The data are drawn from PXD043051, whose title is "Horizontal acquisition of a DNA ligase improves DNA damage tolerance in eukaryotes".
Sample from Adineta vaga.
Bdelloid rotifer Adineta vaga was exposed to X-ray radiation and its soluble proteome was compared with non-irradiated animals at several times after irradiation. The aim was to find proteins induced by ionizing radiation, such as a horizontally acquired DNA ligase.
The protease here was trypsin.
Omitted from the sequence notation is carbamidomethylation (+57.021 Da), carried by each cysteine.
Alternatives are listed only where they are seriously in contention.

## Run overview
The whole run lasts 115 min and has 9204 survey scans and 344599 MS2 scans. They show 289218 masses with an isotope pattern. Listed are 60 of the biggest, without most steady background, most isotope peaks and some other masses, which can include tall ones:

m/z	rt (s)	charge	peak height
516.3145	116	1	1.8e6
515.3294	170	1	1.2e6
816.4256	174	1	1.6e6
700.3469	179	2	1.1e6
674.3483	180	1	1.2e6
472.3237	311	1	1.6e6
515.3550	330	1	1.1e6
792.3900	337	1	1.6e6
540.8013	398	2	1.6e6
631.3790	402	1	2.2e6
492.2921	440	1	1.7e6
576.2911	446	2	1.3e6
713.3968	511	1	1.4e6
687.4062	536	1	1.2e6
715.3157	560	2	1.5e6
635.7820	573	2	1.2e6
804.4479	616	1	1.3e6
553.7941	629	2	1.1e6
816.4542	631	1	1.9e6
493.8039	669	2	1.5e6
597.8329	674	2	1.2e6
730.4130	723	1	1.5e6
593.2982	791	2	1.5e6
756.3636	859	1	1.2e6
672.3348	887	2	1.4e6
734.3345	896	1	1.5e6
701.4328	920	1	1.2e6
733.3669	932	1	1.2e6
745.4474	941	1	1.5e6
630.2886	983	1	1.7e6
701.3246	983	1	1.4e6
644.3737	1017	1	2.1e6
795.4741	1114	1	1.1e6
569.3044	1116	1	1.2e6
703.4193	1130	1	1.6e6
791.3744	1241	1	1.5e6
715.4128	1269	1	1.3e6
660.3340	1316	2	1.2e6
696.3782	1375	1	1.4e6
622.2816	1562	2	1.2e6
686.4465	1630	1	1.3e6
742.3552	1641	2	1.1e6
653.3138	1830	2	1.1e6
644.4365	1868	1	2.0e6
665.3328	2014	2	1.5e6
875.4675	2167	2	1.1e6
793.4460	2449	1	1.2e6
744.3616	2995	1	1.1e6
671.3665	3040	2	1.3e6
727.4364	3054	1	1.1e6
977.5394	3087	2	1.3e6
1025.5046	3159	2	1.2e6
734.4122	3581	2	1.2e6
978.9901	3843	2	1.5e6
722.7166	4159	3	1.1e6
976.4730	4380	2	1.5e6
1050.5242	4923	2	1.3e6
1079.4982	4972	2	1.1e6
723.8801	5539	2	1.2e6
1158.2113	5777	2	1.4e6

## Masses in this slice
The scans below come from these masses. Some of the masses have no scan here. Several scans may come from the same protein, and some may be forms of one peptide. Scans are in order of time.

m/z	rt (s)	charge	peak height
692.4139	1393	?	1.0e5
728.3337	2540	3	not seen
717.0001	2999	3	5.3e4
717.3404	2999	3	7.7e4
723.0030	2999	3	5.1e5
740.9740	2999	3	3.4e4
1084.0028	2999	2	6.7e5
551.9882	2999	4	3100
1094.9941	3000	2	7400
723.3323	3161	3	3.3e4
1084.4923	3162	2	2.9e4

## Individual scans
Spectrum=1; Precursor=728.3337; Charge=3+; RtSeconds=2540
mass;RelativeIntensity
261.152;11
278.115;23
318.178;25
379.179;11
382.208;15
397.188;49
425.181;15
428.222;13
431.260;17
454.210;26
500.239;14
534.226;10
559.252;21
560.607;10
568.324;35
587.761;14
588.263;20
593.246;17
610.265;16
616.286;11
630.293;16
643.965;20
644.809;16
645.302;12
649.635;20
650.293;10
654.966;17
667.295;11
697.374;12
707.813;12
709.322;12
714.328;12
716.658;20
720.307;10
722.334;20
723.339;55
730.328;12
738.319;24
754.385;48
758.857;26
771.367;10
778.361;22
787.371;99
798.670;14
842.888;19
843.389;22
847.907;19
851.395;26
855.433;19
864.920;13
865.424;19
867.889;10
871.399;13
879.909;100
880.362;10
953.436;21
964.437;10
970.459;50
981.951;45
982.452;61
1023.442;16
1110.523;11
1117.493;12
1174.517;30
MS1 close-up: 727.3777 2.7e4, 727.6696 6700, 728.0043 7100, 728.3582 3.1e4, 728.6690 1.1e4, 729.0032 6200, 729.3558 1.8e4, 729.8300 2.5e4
Hits: {"GYGFGQGAGTLGM(+15.99)DTGEHLGNK": "firm, 99%"}
Protein: LIM zinc-binding domain-containing protein (EDS130_LOCUS13310, A0A814SZD4, Adineta ricciae)
Assignments:
y(2) 261.152
b(3) 278.115
y(3) 318.178
a(4) 397.188
b(4) 425.181
y(8)(2+) 428.222
y(4) 431.260
y(10)(2+) 559.252
y(5) 568.324
y(11)(2+) 587.761
y(11)(2+) iso1 588.263
b(6)-NH3 593.246
b(6) 610.265
b(7) 667.295
y(6) 697.374
y(21)(3+) 709.322
y(14)-H2O(2+) 714.328
b(8)-H2O 720.307
parent-H2O(3+) 722.334
y(14)(2+) 723.339
b(8) 738.319
y(7) 754.385
y(15)(2+) 758.857
y(16)-H2O(2+) 778.361
y(16)(2+) 787.371
y(17)-NH3(2+) 842.888
y(17)-NH3(2+) iso1 843.389
y(18)-CH4SO(2+) 847.907
y(17)(2+) 851.395
y(8) 855.433
y(18)-NH3(2+) 871.399
y(18)(2+) 879.909
y(19)(2+) 953.436
y(9) 970.459
y(20)(2+) 981.951
y(20)(2+) iso1 982.452
y(11)-CH4SO 1110.523
y(10) 1117.493
y(11) 1174.517

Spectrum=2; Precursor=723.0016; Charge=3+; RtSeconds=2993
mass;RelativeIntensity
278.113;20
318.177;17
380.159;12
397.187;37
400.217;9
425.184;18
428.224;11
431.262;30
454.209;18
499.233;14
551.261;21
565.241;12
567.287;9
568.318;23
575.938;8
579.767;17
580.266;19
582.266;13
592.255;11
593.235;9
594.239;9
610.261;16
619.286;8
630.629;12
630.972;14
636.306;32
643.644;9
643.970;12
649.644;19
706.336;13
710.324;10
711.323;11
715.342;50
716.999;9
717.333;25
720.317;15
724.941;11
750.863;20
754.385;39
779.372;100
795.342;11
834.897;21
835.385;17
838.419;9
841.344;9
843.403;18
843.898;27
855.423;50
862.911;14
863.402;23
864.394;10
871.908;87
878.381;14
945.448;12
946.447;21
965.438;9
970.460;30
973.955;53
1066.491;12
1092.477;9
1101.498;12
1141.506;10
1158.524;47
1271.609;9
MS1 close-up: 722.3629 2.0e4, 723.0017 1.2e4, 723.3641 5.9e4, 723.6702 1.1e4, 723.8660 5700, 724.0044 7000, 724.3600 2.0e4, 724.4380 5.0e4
Compared with scan 1, this peptide measures about 16.00 Da lighter. Shared peaks include scan 1's b(6), y(3), y(4), y(5), y(7), y(8), y(8)(2+) and y(9). Shifted by that mass, divided by the ion's charge: that scan's y(10) to 1101.498, y(10)(2+) to 551.261, y(11) to 1158.524, y(11)(2+) to 579.767, y(14)(2+) to 715.342.
Hits: {"GYGFGQGAGTLGMDTGEHLGNK": "firm, 99%"}
Protein: LIM zinc-binding domain-containing protein (EDS130_LOCUS13310, A0A814SZD4, Adineta ricciae)
Assignments:
b(3) 278.113
y(3) 318.177
a(4) 397.187
b(4) 425.184
y(8)(2+) 428.224
y(4) 431.262
y(10)(2+) 551.261
y(5) 568.318
y(11)(2+) 579.767
y(11)(2+) iso1 580.266
a(6) 582.266
b(6)-H2O 592.255
b(6)-NH3 593.235
b(6) 610.261
y(19)(3+) 630.629
y(12)(2+) 636.306
y(20)(3+) 649.644
y(14)-H2O(2+) 706.336
y(14)(2+) 715.342
parent-H2O(3+) 716.999
parent-NH3(3+) 717.333
b(8)-H2O 720.317
y(15)(2+) 750.863
y(7) 754.385
y(16)(2+) 779.372
b(9) 795.342
y(17)-NH3(2+) 834.897
y(8)-NH3 838.419
y(17)(2+) 843.403
y(17)(2+) iso1 843.898
y(8) 855.423
y(18)-H2O(2+) 862.911
y(18)-NH3(2+) 863.402
y(18)(2+) 871.908
b(10)-H2O 878.381
y(19)(2+) 945.448
y(20)-NH3(2+) 965.438
y(9) 970.460
y(20)(2+) 973.955
b(12) 1066.491
y(10) 1101.498
y(11)-NH3 1141.506
y(11) 1158.524
y(12) 1271.609

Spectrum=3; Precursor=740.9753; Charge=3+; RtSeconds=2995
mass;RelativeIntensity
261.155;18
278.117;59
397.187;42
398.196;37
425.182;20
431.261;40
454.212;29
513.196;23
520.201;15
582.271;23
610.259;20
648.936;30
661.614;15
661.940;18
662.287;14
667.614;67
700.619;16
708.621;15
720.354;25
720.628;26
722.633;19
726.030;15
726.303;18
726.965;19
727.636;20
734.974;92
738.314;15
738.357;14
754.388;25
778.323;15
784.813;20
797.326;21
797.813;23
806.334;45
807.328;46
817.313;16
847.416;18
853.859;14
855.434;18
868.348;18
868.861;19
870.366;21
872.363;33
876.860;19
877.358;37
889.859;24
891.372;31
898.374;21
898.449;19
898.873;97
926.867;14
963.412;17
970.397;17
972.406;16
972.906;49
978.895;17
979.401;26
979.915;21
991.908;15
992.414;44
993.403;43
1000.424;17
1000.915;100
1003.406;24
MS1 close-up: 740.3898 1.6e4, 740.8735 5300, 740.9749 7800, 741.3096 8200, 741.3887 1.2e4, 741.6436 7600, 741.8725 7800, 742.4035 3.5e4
Hits: {"GYGFGQGAGTLGM(+15.99)DTGEHLGNK and a calcium ion in place of two protons (+37.947 Da), position not fixed by the fragments": "tentative, 40%"}
Protein: LIM zinc-binding domain-containing protein (EDS130_LOCUS13310, A0A814SZD4, Adineta ricciae), if the peptide is right
Assignments:
y(2) 261.155
b(3) 278.117
a(4) 397.187
b(4) 425.182
y(4) 431.261
b(6) 610.259
y(20)(3+) 667.614
parent-H2O(3+) 734.974
b(8) 738.314
y(7) 754.388
b(9)-NH3 778.323
y(16)-H2O(2+) 797.326
y(16)-NH3(2+) 797.813
y(16)(2+) 806.334
y(8) 855.434
y(17)(2+) 870.366
y(18)-H2O(2+) 889.859
y(18)(2+) 898.873
y(19)-H2O(2+) 963.412
y(19)(2+) 972.406
y(20)-H2O(2+) 991.908
y(20)-NH3(2+) 992.414
y(20)(2+) 1000.915

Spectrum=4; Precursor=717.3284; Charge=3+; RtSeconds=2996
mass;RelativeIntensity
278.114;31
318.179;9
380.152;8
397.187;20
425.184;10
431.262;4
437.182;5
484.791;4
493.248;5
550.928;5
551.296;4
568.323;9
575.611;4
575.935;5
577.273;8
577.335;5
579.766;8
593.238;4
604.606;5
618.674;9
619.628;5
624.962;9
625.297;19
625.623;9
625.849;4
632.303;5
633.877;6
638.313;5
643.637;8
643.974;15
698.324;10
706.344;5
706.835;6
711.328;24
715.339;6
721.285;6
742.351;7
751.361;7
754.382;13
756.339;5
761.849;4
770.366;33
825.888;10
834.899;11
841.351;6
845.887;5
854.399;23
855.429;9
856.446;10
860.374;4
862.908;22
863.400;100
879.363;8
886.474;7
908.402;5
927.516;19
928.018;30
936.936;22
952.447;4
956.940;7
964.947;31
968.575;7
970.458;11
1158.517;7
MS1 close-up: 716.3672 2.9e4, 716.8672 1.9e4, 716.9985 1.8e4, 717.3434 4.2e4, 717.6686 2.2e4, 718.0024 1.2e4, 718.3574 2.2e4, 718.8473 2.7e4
Compared with scan 2, this peptide measures about 17.02 Da lighter. Shared peaks include that scan's y(4), y(5), y(7), y(8), y(9), y(11), y(11)(2+) and y(14)(2+). Shifted by that mass, divided by the ion's charge: that scan's b(6) to 593.238, y(17)(2+) to 834.899, y(18)(2+) to 863.400, y(19)(2+) to 936.936, y(19)(3+) to 624.962.
Hits: {"GYGFGQ(-17.03)GAGTLGMDTGEHLGNK": "tentative, 60%"}
Protein: LIM zinc-binding domain-containing protein (EDS130_LOCUS13310, A0A814SZD4, Adineta ricciae), if the peptide is right
Assignments:
b(3) 278.114
y(3) 318.179
a(4) 397.187
b(4) 425.184
y(4) 431.262
y(5)-NH3 551.296
y(5) 568.323
y(11)(2+) 579.766
b(6) 593.238
y(19)(3+) 624.962
y(19)(3+) iso1 625.297
y(21)(3+) 698.324
y(14)-H2O(2+) 706.344
y(14)-NH3(2+) 706.835
parent-H2O(3+) 711.328
y(14)(2+) 715.339
b(8) 721.285
y(15)-NH3(2+) 742.351
y(7) 754.382
y(16)-H2O(2+) 770.366
y(17)-H2O(2+) 825.888
y(17)(2+) 834.899
y(18)-H2O(2+) 854.399
y(8) 855.429
y(18)(2+) 863.400
b(10) 879.363
b(19)-NH3(2+) 908.402
y(19)(2+) 936.936
y(9)-H2O 952.447
y(20)-NH3(2+) 956.940
y(9) 970.458
y(11) 1158.517

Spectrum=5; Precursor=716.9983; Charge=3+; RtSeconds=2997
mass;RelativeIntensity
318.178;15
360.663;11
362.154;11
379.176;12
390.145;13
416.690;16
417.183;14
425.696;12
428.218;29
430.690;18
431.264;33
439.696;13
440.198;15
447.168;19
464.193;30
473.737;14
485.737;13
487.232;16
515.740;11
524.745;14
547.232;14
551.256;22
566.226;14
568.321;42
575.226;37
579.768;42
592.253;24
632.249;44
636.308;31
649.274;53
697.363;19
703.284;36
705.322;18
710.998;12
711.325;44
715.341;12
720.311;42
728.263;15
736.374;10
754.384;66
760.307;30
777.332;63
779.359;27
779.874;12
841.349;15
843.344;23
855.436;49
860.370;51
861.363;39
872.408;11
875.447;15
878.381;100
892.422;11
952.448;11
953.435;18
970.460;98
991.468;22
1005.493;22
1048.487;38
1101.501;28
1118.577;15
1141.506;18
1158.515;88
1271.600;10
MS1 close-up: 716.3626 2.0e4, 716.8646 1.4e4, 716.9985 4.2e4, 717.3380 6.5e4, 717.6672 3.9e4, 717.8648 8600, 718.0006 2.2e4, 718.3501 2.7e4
Hits: no reliable match

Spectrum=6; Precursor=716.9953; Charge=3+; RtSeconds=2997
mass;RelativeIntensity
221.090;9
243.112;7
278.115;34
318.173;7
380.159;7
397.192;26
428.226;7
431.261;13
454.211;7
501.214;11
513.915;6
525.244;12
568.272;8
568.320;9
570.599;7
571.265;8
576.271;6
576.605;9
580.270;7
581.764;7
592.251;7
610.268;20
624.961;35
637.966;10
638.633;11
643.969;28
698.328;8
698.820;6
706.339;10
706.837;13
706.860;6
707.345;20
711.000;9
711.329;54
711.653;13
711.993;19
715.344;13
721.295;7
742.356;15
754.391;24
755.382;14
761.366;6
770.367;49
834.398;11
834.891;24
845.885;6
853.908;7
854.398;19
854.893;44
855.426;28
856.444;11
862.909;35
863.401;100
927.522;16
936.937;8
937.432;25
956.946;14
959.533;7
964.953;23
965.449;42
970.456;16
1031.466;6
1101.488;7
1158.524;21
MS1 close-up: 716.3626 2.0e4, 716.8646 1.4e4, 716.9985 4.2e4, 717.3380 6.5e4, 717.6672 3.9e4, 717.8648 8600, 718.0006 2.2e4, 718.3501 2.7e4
Compared with scan 2, this peptide measures about 18.02 Da lighter. Shared peaks include that scan's y(4), y(5), y(7), y(8), y(8)(2+), y(9), y(10) and y(11). Shifted by that mass, divided by the ion's charge: scan 2's y(14)(2+) to 706.339, y(16)(2+) to 770.367, y(17)(2+) to 834.398, y(18)(2+) to 862.909, y(20)(2+) to 964.953.
Hits: {"GYGFGQGAGT(-18.01)LGMDTGEHLGNK": "good, 85%"}
Protein: LIM zinc-binding domain-containing protein (EDS130_LOCUS13310, A0A814SZD4, Adineta ricciae)
Assignments:
b(2) 221.090
internal GQG 243.112
b(3) 278.115
y(3) 318.173
y(8)(2+) 428.226
y(4) 431.261
y(5) 568.320
b(6)-H2O 592.251
b(6) 610.268
y(14)(2+) 706.339
y(14)(2+) iso1 706.837
y(14)(2+) iso2 707.345
parent-H2O(3+) 711.000
parent-NH3(3+) 711.329
b(8)-NH3 721.295
y(7) 754.391
y(16)-H2O(2+) 761.366
y(16)(2+) 770.367
y(17)(2+) 834.398
y(18)-H2O(2+) 853.908
y(18)-NH3(2+) 854.398
y(8) 855.426
y(18)(2+) 862.909
y(20)(2+) 964.953
y(20)(2+) iso1 965.449
y(9) 970.456
b(12)-NH3 1031.466
y(10) 1101.488
y(11) 1158.524

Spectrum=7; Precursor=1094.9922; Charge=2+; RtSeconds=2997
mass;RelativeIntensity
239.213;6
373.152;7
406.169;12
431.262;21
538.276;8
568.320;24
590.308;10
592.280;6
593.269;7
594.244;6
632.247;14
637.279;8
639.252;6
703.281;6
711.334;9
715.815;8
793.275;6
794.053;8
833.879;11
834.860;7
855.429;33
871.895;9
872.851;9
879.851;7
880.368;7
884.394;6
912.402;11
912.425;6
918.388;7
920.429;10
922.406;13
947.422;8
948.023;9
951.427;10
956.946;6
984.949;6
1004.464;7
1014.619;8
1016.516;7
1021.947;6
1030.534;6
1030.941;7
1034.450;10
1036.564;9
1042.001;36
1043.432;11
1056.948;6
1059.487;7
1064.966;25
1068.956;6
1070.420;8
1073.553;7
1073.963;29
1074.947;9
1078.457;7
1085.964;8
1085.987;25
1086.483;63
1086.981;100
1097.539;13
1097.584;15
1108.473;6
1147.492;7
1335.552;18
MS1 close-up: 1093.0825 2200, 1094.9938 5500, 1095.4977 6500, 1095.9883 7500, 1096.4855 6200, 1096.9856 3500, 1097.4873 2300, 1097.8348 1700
Hits: no confident match

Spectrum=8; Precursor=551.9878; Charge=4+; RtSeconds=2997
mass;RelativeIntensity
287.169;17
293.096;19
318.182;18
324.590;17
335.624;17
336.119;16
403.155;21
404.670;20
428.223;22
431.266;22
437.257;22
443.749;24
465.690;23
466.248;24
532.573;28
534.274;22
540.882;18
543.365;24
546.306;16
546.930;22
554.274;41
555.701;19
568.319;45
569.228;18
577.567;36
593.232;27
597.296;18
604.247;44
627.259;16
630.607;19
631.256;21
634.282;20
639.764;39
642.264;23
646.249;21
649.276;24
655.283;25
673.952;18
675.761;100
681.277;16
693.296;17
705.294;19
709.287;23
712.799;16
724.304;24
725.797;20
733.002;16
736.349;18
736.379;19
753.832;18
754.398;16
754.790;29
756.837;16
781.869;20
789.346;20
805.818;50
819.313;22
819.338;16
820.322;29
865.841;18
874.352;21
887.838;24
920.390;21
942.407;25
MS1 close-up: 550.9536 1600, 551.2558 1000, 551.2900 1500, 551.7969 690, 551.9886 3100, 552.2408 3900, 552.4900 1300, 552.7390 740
Hits: {"GYGFGQGAGTLGMDTGEHLGNK with a calcium ion in place of two protons (+37.947 Da) (unlocalised)": "tentative, 40%"}
Protein: LIM zinc-binding domain-containing protein (EDS130_LOCUS13310, A0A814SZD4, Adineta ricciae), if the peptide is right
Assignments:
y(3) 318.182
y(8)(2+) 428.223
y(4) 431.266
y(16)(3+) 532.573
y(5) 568.319
b(6)-NH3 593.232
b(7)-H2O 649.276
y(12)(2+) 655.283
y(14)-NH3(2+) 725.797
y(7)-H2O 736.379
y(7) 754.398
y(16)-H2O(2+) 789.346
b(18)(2+) 887.838

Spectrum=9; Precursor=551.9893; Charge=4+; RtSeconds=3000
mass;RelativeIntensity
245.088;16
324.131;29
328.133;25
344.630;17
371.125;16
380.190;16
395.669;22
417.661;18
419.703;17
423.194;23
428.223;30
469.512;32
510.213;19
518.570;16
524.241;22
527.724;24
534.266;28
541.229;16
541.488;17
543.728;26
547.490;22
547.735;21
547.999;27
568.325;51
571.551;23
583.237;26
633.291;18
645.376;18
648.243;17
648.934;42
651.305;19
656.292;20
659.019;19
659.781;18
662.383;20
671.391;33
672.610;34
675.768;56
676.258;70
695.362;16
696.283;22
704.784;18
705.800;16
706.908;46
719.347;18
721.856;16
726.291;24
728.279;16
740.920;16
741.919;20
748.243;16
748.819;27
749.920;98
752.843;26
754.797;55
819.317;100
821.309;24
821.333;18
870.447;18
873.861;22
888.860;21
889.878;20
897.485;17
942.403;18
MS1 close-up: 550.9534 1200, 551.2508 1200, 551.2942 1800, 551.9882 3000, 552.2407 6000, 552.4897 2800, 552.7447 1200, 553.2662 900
Hits: no reliable match

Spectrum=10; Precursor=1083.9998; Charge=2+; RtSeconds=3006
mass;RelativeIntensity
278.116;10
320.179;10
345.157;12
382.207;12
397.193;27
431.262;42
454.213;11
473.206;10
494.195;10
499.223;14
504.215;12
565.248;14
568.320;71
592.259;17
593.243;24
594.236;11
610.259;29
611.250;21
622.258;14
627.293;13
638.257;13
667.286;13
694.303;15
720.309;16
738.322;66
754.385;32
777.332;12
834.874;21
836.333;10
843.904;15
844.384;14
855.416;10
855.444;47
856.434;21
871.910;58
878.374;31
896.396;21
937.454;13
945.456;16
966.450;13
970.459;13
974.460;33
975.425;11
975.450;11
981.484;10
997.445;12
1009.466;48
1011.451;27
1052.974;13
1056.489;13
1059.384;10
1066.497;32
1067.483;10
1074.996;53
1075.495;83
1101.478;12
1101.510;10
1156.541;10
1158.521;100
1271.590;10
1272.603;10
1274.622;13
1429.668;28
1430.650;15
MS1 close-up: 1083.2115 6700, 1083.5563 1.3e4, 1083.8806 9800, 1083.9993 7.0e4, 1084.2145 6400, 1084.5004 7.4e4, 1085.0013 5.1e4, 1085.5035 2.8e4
Same neutral mass as scan 2, in a different charge state and at about the same time. The peaks in common include scan 2's y(5), y(7), y(9), y(10), y(11), y(12), y(18)(2+) and y(19)(2+).
Hits: {"GYGFGQGAGTLGMDTGEHLGNK": "firm, 99%"}
Protein: LIM zinc-binding domain-containing protein (EDS130_LOCUS13310, A0A814SZD4, Adineta ricciae)
Assignments:
b(3) 278.116
y(4) 431.262
y(5) 568.320
b(6)-H2O 592.259
b(6)-NH3 593.243
b(6) 610.259
y(12)-H2O(2+) 627.293
b(7) 667.286
b(8)-H2O 720.309
b(8) 738.322
y(7) 754.385
b(9)-H2O 777.332
y(17)-NH3(2+) 834.874
y(8) 855.444
y(18)(2+) 871.910
b(10)-H2O 878.374
b(10) 896.396
y(19)(2+) 945.456
y(9) 970.459
a(11) 981.484
b(11) 1009.466
b(12) 1066.497
parent-H2O(2+) 1074.996
parent-NH3(2+) 1075.495
y(10) 1101.510
y(11) 1158.521
y(12) 1271.590
y(12) iso1 1272.603
y(14) 1429.668

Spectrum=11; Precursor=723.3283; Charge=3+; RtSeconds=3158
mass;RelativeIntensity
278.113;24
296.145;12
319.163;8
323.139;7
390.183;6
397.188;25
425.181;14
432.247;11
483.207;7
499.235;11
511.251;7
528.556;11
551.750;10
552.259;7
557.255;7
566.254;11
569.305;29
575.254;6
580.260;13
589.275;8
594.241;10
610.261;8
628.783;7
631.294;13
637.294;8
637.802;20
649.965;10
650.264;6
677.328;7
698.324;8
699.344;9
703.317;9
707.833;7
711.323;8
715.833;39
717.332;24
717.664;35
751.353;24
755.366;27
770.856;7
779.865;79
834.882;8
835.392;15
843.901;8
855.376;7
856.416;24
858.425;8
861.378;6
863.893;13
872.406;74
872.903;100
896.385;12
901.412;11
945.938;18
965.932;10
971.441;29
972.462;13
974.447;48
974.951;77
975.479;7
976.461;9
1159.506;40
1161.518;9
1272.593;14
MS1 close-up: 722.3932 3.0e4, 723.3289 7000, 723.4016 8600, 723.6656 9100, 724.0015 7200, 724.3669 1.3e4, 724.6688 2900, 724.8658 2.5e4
Relative to scan 10, the neutral mass is about 0.98 Da heavier. Shared peaks include scan 10's b(3), b(6) and b(10). Moved by the same mass: scan 10's y(4) to 432.247, y(5) to 569.305, y(7) to 755.366, y(8) to 856.416, y(9) to 971.441.
Hits: {"GYGFGQGAGTLGMDTGEHLGN(+0.98)K": "good, 95%"}
Protein: LIM zinc-binding domain-containing protein (EDS130_LOCUS13310, A0A814SZD4, Adineta ricciae)
Assignments:
b(3) 278.113
y(3) 319.163
a(4) 397.188
b(4) 425.181
y(4) 432.247
y(10)(2+) 551.750
y(5) 569.305
y(11)(2+) 580.260
b(6) 610.261
y(20)(3+) 649.965
b(7)-NH3 650.264
y(14)(2+) 715.833
parent-H2O(3+) 717.332
parent-NH3(3+) 717.664
y(15)(2+) 751.353
y(7) 755.366
y(16)-H2O(2+) 770.856
y(16)(2+) 779.865
y(17)-H2O(2+) 834.882
y(17)-NH3(2+) 835.392
y(17)(2+) 843.901
y(8) 856.416
y(18)-NH3(2+) 863.893
y(18)(2+) 872.406
y(18)(2+) iso1 872.903
b(10) 896.385
y(19)(2+) 945.938
y(20)-NH3(2+) 965.932
y(9) 971.441
y(20)(2+) 974.447
y(20)(2+) iso1 974.951
y(11) 1159.506
y(12) 1272.593

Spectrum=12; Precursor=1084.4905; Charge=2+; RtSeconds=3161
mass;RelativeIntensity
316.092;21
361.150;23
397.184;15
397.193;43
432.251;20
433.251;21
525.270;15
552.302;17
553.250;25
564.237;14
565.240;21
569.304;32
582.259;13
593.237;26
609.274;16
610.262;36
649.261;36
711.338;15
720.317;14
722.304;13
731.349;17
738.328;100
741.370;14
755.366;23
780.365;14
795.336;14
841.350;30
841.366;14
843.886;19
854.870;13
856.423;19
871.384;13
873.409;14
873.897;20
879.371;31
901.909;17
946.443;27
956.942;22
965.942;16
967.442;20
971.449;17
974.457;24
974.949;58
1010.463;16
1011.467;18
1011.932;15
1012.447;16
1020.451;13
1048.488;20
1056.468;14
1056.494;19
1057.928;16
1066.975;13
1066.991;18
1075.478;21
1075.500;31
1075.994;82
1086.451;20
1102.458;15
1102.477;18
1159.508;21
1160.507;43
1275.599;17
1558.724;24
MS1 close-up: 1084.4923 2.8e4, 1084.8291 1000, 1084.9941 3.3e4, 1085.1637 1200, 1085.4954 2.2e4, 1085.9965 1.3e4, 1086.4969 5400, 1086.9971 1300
The same neutral mass as scan 11, in a different charge state and at about the same time. The peaks in common include scan 11's y(4), y(5), y(7), y(8), y(9), y(11), y(17)(2+) and y(20)(2+).
Hits: {"GYGFGQGAGTLGMDTGEHLGN(+0.98)K": "good, 90%"}
Protein: LIM zinc-binding domain-containing protein (EDS130_LOCUS13310, A0A814SZD4, Adineta ricciae)
Assignments:
y(4) 432.251
y(5) 569.304
b(6)-NH3 593.237
b(6) 610.262
b(7)-H2O 649.261
b(8)-H2O 720.317
b(8) 738.328
y(7) 755.366
b(9) 795.336
y(17)(2+) 843.886
y(8) 856.423
b(10)-NH3 879.371
y(20)-NH3(2+) 965.942
y(9) 971.449
y(20)(2+) 974.457
b(12)-H2O 1048.488
parent-H2O(2+) 1075.478
parent-NH3(2+) 1075.994
y(10) 1102.477
y(11) 1159.508
y(16) 1558.724

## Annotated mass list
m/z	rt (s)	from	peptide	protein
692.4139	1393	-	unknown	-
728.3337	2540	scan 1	GYGFGQGAGTLGM(+15.99)DTGEHLGNK	LIM zinc-binding domain-containing protein (A0A814SZD4)
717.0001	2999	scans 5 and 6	GYGFGQGAGT(-18.01)LGMDTGEHLGNK	LIM zinc-binding domain-containing protein (A0A814SZD4)
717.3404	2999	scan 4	GYGFGQ(-17.03)GAGTLGMDTGEHLGNK (uncertain)	LIM zinc-binding domain-containing protein (A0A814SZD4), if the peptide is right
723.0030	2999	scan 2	GYGFGQGAGTLGMDTGEHLGNK	LIM zinc-binding domain-containing protein (A0A814SZD4)
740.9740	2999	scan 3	GYGFGQGAGTLGM(+15.99)DTGEHLGNK + a calcium ion in place of two protons (+37.947 Da) (site open) (only a guess)	LIM zinc-binding domain-containing protein (A0A814SZD4), if the peptide is right
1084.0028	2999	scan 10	GYGFGQGAGTLGMDTGEHLGNK	LIM zinc-binding domain-containing protein (A0A814SZD4)
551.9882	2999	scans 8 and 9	GYGFGQGAGTLGMDTGEHLGNK + a calcium ion in place of two protons (+37.947 Da) (site open) (only a guess)	LIM zinc-binding domain-containing protein (A0A814SZD4), if the peptide is right
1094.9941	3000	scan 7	unknown	-
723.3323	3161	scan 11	GYGFGQGAGTLGMDTGEHLGN(+0.98)K	LIM zinc-binding domain-containing protein (A0A814SZD4)
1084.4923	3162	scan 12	GYGFGQGAGTLGMDTGEHLGN(+0.98)K	LIM zinc-binding domain-containing protein (A0A814SZD4)